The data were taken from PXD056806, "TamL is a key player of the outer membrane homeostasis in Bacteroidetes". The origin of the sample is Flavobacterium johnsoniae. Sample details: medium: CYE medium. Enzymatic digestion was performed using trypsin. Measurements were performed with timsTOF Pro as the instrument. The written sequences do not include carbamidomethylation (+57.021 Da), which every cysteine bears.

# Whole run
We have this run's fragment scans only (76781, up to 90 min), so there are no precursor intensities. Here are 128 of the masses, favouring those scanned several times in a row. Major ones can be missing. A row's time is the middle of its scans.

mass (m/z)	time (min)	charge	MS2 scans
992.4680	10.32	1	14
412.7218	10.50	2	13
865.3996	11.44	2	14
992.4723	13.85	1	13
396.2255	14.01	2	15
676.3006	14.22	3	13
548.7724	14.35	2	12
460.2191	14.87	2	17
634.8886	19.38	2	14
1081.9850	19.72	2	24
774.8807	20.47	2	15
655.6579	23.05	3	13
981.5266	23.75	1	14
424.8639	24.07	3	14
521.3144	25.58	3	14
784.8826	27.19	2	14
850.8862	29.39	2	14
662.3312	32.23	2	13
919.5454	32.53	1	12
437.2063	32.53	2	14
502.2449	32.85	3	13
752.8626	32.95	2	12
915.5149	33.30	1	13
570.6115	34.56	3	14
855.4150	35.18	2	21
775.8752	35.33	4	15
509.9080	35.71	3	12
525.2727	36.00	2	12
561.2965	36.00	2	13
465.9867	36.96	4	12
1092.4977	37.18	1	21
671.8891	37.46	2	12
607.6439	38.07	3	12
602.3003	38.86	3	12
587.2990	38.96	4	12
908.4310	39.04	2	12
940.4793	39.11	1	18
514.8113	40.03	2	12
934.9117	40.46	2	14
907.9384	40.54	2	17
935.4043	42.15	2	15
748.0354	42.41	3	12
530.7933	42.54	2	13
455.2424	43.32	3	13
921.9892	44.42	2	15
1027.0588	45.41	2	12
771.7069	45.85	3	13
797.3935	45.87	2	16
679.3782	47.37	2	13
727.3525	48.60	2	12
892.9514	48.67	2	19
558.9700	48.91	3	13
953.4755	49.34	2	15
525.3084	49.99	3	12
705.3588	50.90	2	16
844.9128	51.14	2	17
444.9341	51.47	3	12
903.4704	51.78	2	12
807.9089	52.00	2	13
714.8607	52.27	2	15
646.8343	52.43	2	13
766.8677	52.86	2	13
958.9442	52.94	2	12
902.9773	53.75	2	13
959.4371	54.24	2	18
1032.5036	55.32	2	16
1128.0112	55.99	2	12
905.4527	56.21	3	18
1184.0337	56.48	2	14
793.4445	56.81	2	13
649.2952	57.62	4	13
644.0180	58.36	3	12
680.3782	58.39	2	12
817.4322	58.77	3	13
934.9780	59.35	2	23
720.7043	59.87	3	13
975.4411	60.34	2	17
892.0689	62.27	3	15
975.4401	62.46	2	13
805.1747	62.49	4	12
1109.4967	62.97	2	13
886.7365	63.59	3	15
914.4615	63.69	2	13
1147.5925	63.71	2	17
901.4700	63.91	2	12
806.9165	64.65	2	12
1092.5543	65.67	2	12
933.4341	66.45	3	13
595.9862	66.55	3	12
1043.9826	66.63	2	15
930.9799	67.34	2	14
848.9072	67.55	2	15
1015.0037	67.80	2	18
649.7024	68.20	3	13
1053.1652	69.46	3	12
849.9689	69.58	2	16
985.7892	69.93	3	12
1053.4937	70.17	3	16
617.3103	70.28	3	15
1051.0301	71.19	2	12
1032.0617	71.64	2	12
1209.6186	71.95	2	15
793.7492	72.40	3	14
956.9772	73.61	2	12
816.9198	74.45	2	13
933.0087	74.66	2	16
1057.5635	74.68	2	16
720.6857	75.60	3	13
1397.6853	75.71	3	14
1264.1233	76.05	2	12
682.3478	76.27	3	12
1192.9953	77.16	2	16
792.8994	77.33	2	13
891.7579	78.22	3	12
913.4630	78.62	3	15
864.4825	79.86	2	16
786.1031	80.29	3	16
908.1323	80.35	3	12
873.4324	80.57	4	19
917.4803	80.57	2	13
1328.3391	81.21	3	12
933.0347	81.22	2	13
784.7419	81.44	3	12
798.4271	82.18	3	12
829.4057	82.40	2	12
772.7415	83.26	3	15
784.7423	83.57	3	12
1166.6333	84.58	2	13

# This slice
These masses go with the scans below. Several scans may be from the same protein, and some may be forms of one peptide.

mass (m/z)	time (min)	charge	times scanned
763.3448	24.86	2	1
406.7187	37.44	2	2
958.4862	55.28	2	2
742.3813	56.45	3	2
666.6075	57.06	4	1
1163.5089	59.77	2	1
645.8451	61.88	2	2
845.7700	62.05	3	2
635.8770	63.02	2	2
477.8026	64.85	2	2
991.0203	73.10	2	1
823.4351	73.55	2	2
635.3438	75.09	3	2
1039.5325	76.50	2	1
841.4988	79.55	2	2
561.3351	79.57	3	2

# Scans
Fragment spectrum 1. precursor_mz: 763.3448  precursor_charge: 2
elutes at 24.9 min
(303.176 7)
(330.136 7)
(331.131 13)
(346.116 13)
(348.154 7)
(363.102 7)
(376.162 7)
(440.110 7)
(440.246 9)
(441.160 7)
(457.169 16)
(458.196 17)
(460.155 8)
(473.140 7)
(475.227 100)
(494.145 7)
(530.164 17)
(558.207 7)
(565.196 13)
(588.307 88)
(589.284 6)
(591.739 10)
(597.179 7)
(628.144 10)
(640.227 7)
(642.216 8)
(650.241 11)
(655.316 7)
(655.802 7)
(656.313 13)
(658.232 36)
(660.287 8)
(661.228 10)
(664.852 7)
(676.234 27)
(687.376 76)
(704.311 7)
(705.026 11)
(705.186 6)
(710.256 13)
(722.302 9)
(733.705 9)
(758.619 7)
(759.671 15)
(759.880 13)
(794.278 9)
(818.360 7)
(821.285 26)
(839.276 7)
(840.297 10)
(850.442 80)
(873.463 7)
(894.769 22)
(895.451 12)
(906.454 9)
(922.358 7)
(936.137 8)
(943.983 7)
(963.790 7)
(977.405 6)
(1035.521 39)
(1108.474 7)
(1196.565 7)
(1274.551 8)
Fragment assignments: 303.18 (y2); 475.23 (y4); 588.31 (y5); 687.38 (y6); 850.44 (y7); 1035.52 (y9); 331.13 (b3); 676.23 (b6); 1108.47 (b10); 458.20 (y4-NH3); 589.28 (y10-H2O++); 473.14 (b4-H2O); 530.16 (b5-H2O); 658.23 (b6-H2O); 821.29 (b7-H2O); 346.12 (internal-CGQ)
Call: ESNCGQYVIGDQR
Probability: 99%
Other candidates: nothing close
Source protein: Hypothetical lipoprotein (Fjoh_3831, A5FD71)

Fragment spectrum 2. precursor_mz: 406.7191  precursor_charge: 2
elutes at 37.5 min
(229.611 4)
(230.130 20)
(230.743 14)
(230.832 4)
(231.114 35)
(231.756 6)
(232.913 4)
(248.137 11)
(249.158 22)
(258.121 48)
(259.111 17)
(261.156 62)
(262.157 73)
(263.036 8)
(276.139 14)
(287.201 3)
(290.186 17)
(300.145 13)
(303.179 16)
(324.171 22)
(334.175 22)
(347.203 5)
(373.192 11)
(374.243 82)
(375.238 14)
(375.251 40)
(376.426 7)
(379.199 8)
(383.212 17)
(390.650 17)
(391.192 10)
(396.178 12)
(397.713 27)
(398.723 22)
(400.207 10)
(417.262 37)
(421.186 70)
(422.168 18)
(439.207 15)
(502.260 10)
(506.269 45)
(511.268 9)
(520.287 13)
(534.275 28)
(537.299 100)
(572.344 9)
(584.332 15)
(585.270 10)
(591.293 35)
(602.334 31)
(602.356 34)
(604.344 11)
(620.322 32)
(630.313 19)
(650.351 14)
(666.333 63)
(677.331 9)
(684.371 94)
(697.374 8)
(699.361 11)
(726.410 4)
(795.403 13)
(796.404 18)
Fragment assignments: none
Call: not identified

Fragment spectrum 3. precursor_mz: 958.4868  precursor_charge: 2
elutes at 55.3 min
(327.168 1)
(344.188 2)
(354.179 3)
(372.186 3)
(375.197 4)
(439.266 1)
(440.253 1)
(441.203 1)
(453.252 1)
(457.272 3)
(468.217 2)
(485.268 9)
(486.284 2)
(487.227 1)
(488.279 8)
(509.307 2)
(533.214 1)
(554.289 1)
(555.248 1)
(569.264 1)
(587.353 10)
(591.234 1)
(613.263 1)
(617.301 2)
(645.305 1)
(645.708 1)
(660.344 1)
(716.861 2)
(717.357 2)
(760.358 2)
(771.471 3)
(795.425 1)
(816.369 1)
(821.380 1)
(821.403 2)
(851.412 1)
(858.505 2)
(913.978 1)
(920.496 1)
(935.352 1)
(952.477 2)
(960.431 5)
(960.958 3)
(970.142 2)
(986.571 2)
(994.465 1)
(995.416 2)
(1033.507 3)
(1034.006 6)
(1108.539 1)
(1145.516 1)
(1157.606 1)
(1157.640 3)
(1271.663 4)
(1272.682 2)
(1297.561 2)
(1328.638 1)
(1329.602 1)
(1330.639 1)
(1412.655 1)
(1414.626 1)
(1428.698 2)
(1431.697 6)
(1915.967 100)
Fragment assignments: 375.20 (y3); 488.28 (y4); 587.35 (y5); 771.47 (y7); 858.51 (y8); 986.57 (y10); 1157.64 (y13); 1271.66 (y14); 1431.70 (y15); 372.19 (b5); 485.27 (b6); 645.31 (b7); 816.37 (b9); 1145.52 (b14); 1329.60 (b16); 1428.70 (b17); 913.98 (b20++); 354.18 (b5-H2O); 1915.97 (prec)
Call: TGAAAICNGGGGASAIVIERA
Probability: 99%
Other candidates: nothing close
Source protein: acetyl-CoA C-acetyltransferase (Fjoh_4612, A5FB08)

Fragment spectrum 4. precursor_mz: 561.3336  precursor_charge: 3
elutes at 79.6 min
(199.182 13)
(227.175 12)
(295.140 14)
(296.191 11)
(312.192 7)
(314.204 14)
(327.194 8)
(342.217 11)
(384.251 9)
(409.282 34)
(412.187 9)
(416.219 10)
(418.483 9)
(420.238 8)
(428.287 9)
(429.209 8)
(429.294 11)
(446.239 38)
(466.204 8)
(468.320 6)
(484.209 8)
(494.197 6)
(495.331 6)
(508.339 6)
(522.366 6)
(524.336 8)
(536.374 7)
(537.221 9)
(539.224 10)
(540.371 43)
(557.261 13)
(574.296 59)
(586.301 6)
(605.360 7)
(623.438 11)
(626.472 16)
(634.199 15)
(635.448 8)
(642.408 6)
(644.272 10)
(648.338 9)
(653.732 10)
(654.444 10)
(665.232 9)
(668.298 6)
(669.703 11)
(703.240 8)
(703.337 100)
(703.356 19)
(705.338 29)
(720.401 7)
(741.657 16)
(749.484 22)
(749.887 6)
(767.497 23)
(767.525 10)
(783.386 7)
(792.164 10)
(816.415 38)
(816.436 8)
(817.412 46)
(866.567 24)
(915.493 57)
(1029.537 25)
Fragment assignments: 446.24 (y4); 574.30 (y5); 703.34 (y6); 816.42 (y7); 915.49 (y8); 1029.54 (y9); 227.18 (b2); 540.37 (b5); 767.50 (b7); 866.57 (b8); 429.21 (y4-NH3); 557.26 (y5-NH3); 409.28 (b4-H2O); 522.37 (b5-H2O); 635.45 (b6-H2O); 749.48 (b7-H2O); 199.18 (a2)
Call: IIVTLLNVLEQNNAK
Probability: 99%
Other candidates: nothing close
Source protein: acetyl-CoA C-acetyltransferase (Fjoh_4612, A5FB08)

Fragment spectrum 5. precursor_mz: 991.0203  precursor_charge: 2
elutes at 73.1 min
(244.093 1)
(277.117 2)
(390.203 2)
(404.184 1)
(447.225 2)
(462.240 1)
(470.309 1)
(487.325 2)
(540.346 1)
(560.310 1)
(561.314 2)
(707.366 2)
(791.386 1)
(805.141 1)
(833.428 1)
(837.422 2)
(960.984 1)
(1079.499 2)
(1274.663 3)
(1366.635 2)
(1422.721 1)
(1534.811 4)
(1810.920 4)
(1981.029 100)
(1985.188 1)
Fragment assignments: 487.33 (y4); 1274.66 (y11); 1534.81 (y13); 1810.92 (y15); 447.23 (b4); 560.31 (b5); 707.37 (b6); 1079.50 (b9); 1366.64 (b12); 1981.03 (prec)
Call: AVFEIFENETDAKNIIK
Probability: 90%
Other candidates: nothing close
Source protein: Phosphate transport regulator (SAMN05444388_105325, A0A1M7BC86)

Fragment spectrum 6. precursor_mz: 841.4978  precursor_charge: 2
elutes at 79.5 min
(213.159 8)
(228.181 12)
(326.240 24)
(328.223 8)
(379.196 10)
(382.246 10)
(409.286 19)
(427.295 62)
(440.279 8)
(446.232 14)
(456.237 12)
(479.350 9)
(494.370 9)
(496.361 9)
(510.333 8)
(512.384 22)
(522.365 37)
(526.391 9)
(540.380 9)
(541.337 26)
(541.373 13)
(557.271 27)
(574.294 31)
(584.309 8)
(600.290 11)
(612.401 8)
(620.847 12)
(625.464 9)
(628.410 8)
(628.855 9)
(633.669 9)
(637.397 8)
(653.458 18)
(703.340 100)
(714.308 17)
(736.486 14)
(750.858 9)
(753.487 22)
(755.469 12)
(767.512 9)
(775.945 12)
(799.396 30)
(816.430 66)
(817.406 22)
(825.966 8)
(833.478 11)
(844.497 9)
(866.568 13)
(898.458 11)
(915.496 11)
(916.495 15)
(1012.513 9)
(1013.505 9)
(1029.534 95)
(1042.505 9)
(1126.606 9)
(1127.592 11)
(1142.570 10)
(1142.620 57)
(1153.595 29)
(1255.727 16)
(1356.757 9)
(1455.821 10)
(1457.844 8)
Same neutral mass as scan 4, at another charge and at about the same time. The peaks in common include scan 4's b7, b8, y4, y5, y6, y7, y8 and y9.
Fragment assignments: 446.23 (y4); 574.29 (y5); 703.34 (y6); 816.43 (y7); 915.50 (y8); 1029.53 (y9); 1142.62 (y10); 1356.76 (y12); 1455.82 (y13); 326.24 (b3); 427.30 (b4); 540.38 (b5); 653.46 (b6); 767.51 (b7); 866.57 (b8); 557.27 (y5-NH3); 799.40 (y7-NH3); 898.46 (y8-NH3); 1012.51 (y9-NH3); 775.95 (y14-H2O++); 409.29 (b4-H2O); 522.37 (b5-H2O); 512.38 (a5); 625.46 (a6); 213.16 (internal-IV); 328.22 (internal-TLL)
Call: IIVTLLNVLEQNNAK
Probability: 99%
Other candidates: nothing close
Source protein: acetyl-CoA C-acetyltransferase (Fjoh_4612, A5FB08)

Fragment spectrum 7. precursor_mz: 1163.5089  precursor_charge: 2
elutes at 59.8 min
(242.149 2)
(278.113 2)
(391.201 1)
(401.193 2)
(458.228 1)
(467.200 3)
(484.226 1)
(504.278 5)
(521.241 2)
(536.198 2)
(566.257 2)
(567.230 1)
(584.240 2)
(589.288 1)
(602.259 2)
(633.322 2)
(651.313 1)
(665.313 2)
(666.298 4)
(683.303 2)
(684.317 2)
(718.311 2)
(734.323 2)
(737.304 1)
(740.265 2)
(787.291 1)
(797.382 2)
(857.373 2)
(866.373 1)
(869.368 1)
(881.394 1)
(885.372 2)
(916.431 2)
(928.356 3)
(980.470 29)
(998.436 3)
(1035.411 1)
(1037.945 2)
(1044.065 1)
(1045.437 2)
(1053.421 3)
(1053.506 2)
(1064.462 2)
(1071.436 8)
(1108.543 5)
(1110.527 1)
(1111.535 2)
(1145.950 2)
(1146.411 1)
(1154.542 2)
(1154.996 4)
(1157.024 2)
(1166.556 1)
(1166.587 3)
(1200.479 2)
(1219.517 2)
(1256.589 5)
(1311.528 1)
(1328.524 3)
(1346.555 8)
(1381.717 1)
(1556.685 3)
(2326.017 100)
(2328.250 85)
Fragment assignments: 504.28 (y4); 633.32 (y5); 980.47 (y8); 1108.54 (y9); 1556.69 (y13); 683.30 (b6); 885.37 (b8); 1071.44 (b10); 1346.56 (b12); 866.37 (y7-NH3); 684.32 (y11-NH3++); 401.19 (b4-H2O); 1053.42 (b10-H2O); 1200.48 (b11-H2O); 1328.52 (b12-H2O); 857.37 (a8); 1155.00 (prec-NH3++); 2326.02 (prec)
Call: VTMSTYSDGEFQPSYEESIR
Probability: 90%
Other candidates: nothing close
Source protein: ribose-phosphate diphosphokinase (SAMN05444388_101815, A0A1M6Q1E4)

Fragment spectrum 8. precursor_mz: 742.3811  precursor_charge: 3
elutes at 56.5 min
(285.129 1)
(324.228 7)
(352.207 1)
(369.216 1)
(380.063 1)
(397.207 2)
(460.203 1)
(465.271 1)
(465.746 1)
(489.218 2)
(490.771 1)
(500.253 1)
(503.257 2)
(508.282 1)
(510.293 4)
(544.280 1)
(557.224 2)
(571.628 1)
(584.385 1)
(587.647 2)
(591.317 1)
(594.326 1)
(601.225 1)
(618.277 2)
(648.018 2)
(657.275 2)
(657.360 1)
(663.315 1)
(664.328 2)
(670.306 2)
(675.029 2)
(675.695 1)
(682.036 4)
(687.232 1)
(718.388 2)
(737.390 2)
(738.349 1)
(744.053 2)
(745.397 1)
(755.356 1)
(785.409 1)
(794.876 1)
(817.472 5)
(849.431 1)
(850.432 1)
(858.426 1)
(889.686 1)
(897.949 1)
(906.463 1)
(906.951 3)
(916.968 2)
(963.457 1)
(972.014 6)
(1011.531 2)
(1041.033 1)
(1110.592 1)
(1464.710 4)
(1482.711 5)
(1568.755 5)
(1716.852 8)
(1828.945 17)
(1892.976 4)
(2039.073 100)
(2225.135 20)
Fragment assignments: 817.47 (y7); 490.77 (y8++); 1568.76 (y13); 858.43 (y14++); 1828.95 (y15); 2039.07 (y17); 397.21 (b4); 510.29 (b5); 657.36 (b6); 755.36 (b13++); 584.39 (y5-H2O); 1464.71 (y12-NH3); 849.43 (y14-H2O++); 906.46 (y15-NH3++); 1011.53 (y17-NH3++); 916.97 (b16-H2O++); 2225.14 (prec); 324.23 (internal-PII); 460.20 (internal-SKDE)
Call: GEPIIFSKDEEYTNVKLDK
Probability: 90%
Other candidates: nothing close
Source protein: acetyl-CoA C-acetyltransferase (Fjoh_4612, A5FB08)

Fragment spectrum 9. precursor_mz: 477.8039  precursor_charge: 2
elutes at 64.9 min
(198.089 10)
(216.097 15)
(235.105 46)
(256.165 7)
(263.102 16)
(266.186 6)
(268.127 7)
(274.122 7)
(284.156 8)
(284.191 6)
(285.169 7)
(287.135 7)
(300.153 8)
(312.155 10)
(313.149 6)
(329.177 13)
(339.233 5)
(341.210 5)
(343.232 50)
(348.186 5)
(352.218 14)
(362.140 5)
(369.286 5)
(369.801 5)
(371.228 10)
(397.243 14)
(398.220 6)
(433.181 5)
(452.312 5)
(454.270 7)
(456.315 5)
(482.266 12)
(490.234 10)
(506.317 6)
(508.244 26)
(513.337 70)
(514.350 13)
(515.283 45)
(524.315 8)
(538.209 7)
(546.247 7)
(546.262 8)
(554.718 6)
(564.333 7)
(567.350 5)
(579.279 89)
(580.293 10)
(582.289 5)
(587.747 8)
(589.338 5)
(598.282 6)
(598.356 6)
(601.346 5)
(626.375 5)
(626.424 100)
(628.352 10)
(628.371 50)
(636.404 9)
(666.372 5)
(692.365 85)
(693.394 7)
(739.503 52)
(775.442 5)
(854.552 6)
Fragment assignments: 343.23 (y3); 456.32 (y4); 513.34 (y5); 626.42 (y6); 739.50 (y7); 216.10 (b2); 329.18 (b3); 198.09 (b2-H2O); 312.16 (b3-NH3)
Call: TNILGLPVK
Probability: 99%
Other candidates: nothing close
Source protein: Starvation-inducible DNA-binding protein (SAMN05444388_102322, A0A1M5J1B0)

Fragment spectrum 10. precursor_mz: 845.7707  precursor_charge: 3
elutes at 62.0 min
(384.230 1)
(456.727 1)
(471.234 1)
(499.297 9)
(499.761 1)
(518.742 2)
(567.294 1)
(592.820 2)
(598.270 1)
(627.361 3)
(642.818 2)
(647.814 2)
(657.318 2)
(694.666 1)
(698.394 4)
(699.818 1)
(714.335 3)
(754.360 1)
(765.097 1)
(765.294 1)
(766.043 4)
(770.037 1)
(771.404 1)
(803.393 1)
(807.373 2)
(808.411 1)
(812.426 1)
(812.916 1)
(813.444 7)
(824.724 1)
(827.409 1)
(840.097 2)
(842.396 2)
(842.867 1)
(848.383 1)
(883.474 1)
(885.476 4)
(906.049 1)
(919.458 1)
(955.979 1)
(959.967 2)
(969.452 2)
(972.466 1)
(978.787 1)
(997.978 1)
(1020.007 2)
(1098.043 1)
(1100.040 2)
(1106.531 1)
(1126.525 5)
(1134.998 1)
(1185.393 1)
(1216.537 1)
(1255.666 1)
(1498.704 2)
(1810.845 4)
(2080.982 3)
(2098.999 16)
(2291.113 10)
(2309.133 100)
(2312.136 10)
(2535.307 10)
Fragment assignments: 499.30 (y4); 627.36 (y5); 698.39 (y6); 812.43 (y7); 883.47 (y8); 2099.00 (y19); 1106.53 (y20++); 2309.13 (y21); 919.46 (b17++); 959.97 (y18-NH3++); 2080.98 (y19-H2O); 1098.04 (y20-NH3++); 2291.11 (y21-H2O); 840.10 (prec-NH3+++); 2535.31 (prec)
Call: LIPIYDSNLHDASVNANAQPNIR
Probability: 90%
Other candidates: nothing close
Source protein: Lipid A deacylase LpxR family protein (SAMN05444388_111132, A0A1M5TH62)

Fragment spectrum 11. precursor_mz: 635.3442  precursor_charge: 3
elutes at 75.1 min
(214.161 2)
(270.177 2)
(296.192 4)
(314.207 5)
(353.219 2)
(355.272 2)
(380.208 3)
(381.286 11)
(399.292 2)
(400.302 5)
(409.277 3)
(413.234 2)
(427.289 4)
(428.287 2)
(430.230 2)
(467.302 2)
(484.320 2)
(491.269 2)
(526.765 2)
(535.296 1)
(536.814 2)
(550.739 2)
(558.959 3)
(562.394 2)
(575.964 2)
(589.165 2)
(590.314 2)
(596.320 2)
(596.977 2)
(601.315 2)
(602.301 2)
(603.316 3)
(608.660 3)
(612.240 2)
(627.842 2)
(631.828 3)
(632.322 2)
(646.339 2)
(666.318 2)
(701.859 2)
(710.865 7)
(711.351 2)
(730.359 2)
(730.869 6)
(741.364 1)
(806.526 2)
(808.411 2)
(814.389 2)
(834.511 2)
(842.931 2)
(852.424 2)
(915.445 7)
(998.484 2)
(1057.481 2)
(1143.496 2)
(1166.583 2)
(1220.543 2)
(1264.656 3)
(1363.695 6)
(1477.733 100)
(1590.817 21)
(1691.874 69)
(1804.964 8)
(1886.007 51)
Fragment assignments: 814.39 (y6); 915.45 (y7); 526.77 (y8++); 631.83 (y10++); 1363.70 (y11); 710.87 (y12++); 1477.73 (y13); 1590.82 (y14); 1691.87 (y15); 1804.96 (y16); 314.21 (b3); 427.29 (b4); 484.32 (b5); 701.86 (y12-H2O++); 730.36 (y13-H2O++); 730.87 (y13-NH3++); 296.19 (b3-H2O); 409.28 (b4-H2O); 834.51 (b9-H2O); 536.81 (b11-H2O++); 596.32 (internal-PLHTF)
Call: VLTIGGTPLHTFEDYIK
Probability: 99%
Other candidates: nothing close
Source protein: Starvation-inducible DNA-binding protein (SAMN05444388_102322, A0A1M5J1B0)

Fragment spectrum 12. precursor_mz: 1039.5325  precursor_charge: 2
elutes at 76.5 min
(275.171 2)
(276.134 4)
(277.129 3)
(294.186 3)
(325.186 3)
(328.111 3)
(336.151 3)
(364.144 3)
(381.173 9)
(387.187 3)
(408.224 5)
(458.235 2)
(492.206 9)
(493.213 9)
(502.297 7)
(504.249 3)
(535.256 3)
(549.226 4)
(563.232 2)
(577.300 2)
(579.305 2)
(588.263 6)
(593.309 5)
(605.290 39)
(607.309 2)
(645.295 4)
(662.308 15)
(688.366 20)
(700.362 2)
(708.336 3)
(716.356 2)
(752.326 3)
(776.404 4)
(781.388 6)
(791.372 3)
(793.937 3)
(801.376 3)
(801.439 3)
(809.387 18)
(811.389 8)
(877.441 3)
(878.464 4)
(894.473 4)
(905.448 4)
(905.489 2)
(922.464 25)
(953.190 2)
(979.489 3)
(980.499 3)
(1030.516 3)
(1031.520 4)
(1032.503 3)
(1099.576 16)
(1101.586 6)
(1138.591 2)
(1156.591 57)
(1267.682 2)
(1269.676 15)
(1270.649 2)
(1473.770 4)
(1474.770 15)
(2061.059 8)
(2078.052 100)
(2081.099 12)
Fragment assignments: 275.17 (y2); 502.30 (y4); 688.37 (y6); 801.44 (y7); 1099.58 (y10); 1156.59 (y11); 1269.68 (y12); 1473.77 (y14); 793.94 (y15++); 364.14 (b3); 492.21 (b4); 605.29 (b5); 662.31 (b6); 809.39 (b7); 922.46 (b8); 979.49 (b9); 1138.59 (y11-H2O); 700.36 (y13-NH3++); 980.50 (y18-NH3++); 588.26 (b5-NH3); 645.30 (b6-NH3); 791.37 (b7-H2O); 905.45 (b8-NH3); 336.15 (a3); 577.30 (a5); 781.39 (a7); 894.47 (a8); 1030.52 (prec-H2O++); 2078.05 (prec); 276.13 (internal-FQ); 387.19 (internal-SLGE)
Call: TDFQIGFIGPNSLGENLQK
Probability: 99%
Other candidates: nothing close
Source protein: Lipid A deacylase LpxR family protein (SAMN05444388_111132, A0A1M5TH62)

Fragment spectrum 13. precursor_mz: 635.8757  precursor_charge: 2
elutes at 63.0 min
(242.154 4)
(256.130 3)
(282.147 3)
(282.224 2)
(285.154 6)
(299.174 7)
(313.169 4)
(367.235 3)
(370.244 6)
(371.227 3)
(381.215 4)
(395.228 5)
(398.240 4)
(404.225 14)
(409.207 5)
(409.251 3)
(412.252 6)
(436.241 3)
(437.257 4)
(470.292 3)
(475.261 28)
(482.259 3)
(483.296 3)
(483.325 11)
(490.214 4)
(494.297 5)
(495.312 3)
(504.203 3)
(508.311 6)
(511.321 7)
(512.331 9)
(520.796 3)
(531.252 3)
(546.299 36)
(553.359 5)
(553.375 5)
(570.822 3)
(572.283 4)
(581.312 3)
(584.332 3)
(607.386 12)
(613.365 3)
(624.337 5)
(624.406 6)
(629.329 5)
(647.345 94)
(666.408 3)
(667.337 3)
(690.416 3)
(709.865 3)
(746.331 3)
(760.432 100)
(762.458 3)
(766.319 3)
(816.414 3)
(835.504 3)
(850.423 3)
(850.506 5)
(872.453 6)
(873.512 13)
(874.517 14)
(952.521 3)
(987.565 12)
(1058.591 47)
Fragment assignments: 404.23 (y4); 475.26 (y5); 546.30 (y6); 647.35 (y7); 760.43 (y8); 873.51 (y9); 437.26 (y9++); 987.57 (y10); 1058.59 (y11); 398.24 (b4); 511.32 (b5); 624.41 (b6); 629.33 (y7-H2O); 520.80 (y11-H2O++); 570.82 (y12-NH3++); 381.22 (b4-NH3); 494.30 (b5-NH3); 607.39 (b6-NH3); 850.51 (b9-NH3); 370.24 (a4); 483.33 (a5); 285.15 (internal-VAN); 412.25 (internal-ANLL); 874.52 (y9 isotope)
Call: LVANLLTAAGATR
Probability: 99%
Other candidates: nothing close
Source protein: ribose-phosphate diphosphokinase (SAMN05444388_101815, A0A1M6Q1E4)

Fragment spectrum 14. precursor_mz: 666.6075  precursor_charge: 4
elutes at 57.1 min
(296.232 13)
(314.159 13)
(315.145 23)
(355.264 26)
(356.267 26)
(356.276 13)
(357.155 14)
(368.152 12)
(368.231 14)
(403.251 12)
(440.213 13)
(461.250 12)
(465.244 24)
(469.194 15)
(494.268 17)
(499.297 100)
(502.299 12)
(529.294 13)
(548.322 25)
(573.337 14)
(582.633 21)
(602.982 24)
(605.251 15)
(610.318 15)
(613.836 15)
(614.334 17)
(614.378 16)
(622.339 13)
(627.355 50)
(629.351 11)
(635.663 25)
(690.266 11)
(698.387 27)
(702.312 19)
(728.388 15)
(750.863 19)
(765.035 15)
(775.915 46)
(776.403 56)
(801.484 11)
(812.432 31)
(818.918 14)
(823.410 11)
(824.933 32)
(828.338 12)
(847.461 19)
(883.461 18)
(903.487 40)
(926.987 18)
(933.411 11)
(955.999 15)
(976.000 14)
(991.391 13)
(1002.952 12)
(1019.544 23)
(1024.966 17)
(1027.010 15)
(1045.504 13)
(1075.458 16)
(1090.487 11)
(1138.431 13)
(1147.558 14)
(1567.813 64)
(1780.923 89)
Compared with scan 10, this peptide measures about 128.11 Da heavier. The peaks in common include scan 10's y4, y5, y6, y7 and y8.
Fragment assignments: 499.30 (y4); 627.36 (y5); 698.39 (y6); 812.43 (y7); 883.46 (y8); 355.26 (b3); 494.27 (b13+++); 1567.81 (b14); 1780.92 (b16); 824.93 (b15-H2O++)
Call: KLIPIYDSNLHDASVNANAQPNIR
Probability: 90%
Other candidates: nothing close
Source protein: Lipid A deacylase LpxR family protein (SAMN05444388_111132, A0A1M5TH62)

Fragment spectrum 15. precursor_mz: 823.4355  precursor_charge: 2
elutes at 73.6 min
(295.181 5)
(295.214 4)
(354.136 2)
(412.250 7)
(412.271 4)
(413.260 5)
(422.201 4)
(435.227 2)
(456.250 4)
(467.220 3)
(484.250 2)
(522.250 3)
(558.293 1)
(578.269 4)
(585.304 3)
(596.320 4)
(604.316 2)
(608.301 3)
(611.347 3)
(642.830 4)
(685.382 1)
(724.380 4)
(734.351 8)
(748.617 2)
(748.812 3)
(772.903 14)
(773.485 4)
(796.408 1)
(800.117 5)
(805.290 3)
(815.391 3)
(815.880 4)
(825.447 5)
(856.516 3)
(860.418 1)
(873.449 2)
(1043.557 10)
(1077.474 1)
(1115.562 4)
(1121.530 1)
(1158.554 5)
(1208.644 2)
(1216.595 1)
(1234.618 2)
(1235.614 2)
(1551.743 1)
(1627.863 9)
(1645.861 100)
Fragment assignments: 412.25 (y4); 685.38 (y7); 1043.56 (y11); 724.38 (y15++); 772.90 (y16++); 456.25 (b5); 734.35 (b7); 1234.62 (b13); 585.30 (b6-H2O); 1216.60 (b13-H2O); 1645.86 (prec); 1235.61 (b13 isotope)
Call: TPIGSFMGGLSSVPAPK
Probability: 90%
Other candidates: nothing close
Source protein: acetyl-CoA C-acetyltransferase (Fjoh_4612, A5FB08)

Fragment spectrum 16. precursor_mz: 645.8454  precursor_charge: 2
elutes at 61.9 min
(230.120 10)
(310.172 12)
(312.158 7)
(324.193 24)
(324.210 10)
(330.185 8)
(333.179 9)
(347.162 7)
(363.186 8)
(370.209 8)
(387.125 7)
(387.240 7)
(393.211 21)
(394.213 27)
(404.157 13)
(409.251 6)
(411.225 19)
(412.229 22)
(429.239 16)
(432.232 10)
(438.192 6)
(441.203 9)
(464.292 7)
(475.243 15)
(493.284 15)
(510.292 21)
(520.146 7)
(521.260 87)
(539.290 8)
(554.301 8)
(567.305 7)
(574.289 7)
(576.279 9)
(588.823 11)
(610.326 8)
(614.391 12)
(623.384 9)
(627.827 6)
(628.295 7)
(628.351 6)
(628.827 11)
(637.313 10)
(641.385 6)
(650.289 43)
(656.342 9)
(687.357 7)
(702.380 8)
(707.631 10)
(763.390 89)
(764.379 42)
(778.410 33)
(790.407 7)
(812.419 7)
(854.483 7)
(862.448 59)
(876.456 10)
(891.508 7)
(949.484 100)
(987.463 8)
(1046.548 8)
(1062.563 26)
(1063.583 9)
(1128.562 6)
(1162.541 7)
Fragment assignments: 363.19 (y3); 521.26 (y5); 650.29 (y6); 763.39 (y7); 862.45 (y8); 949.48 (y9); 475.24 (y9++); 1062.56 (y10); 429.24 (b4); 641.39 (b6); 324.19 (b3-H2O); 411.23 (b4-H2O); 510.29 (b5-H2O); 623.38 (b6-H2O)
Call: EVLSVLESATDK
Probability: 99%
Other candidates: nothing close
Source protein: Phosphate transport regulator (SAMN05444388_105325, A0A1M7BC86)

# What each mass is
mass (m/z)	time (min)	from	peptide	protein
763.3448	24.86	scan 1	ESNCGQYVIGDQR	Hypothetical lipoprotein (A5FD71)
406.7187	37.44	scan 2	unassigned	-
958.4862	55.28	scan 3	TGAAAICNGGGGASAIVIERA	acetyl-CoA C-acetyltransferase (A5FB08)
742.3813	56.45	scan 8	GEPIIFSKDEEYTNVKLDK	acetyl-CoA C-acetyltransferase (A5FB08)
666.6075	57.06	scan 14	KLIPIYDSNLHDASVNANAQPNIR	Lipid A deacylase LpxR family protein (A0A1M5TH62)
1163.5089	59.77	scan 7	VTMSTYSDGEFQPSYEESIR	ribose-phosphate diphosphokinase (A0A1M6Q1E4)
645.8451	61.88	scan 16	EVLSVLESATDK	Phosphate transport regulator (A0A1M7BC86)
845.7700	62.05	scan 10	LIPIYDSNLHDASVNANAQPNIR	Lipid A deacylase LpxR family protein (A0A1M5TH62)
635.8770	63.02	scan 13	LVANLLTAAGATR	ribose-phosphate diphosphokinase (A0A1M6Q1E4)
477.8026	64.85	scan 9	TNILGLPVK	Starvation-inducible DNA-binding protein (A0A1M5J1B0)
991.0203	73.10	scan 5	AVFEIFENETDAKNIIK	Phosphate transport regulator (A0A1M7BC86)
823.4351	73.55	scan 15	TPIGSFMGGLSSVPAPK	acetyl-CoA C-acetyltransferase (A5FB08)
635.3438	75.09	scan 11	VLTIGGTPLHTFEDYIK	Starvation-inducible DNA-binding protein (A0A1M5J1B0)
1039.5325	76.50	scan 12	TDFQIGFIGPNSLGENLQK	Lipid A deacylase LpxR family protein (A0A1M5TH62)
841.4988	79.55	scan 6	IIVTLLNVLEQNNAK	acetyl-CoA C-acetyltransferase (A5FB08)
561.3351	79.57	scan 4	IIVTLLNVLEQNNAK	acetyl-CoA C-acetyltransferase (A5FB08)

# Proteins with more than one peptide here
- Scans 3, 4, 6, 8 and 15: 4 peptides of acetyl-CoA C-acetyltransferase (Fjoh_4612, A5FB08). These scans cover residues 13-29, 209-227 and 357-392 of its 392 residues.
- Scans 5 and 16: 2 peptides of Phosphate transport regulator (SAMN05444388_105325, A0A1M7BC86). These scans cover residues 168-184 and 187-198 of its 214 residues.
- Scans 7 and 13: 2 peptides of ribose-phosphate diphosphokinase (SAMN05444388_101815, A0A1M6Q1E4). These scans cover residues 34-53 and 114-126 of its 313 residues.
- Scans 9 and 11: 2 peptides of Starvation-inducible DNA-binding protein (SAMN05444388_102322, A0A1M5J1B0). These scans cover residues 3-11 and 71-87 of its 159 residues.
- Scans 10, 12 and 14: 3 peptides of Lipid A deacylase LpxR family protein (SAMN05444388_111132, A0A1M5TH62). These scans cover residues 118-136 and 208-231 of its 319 residues.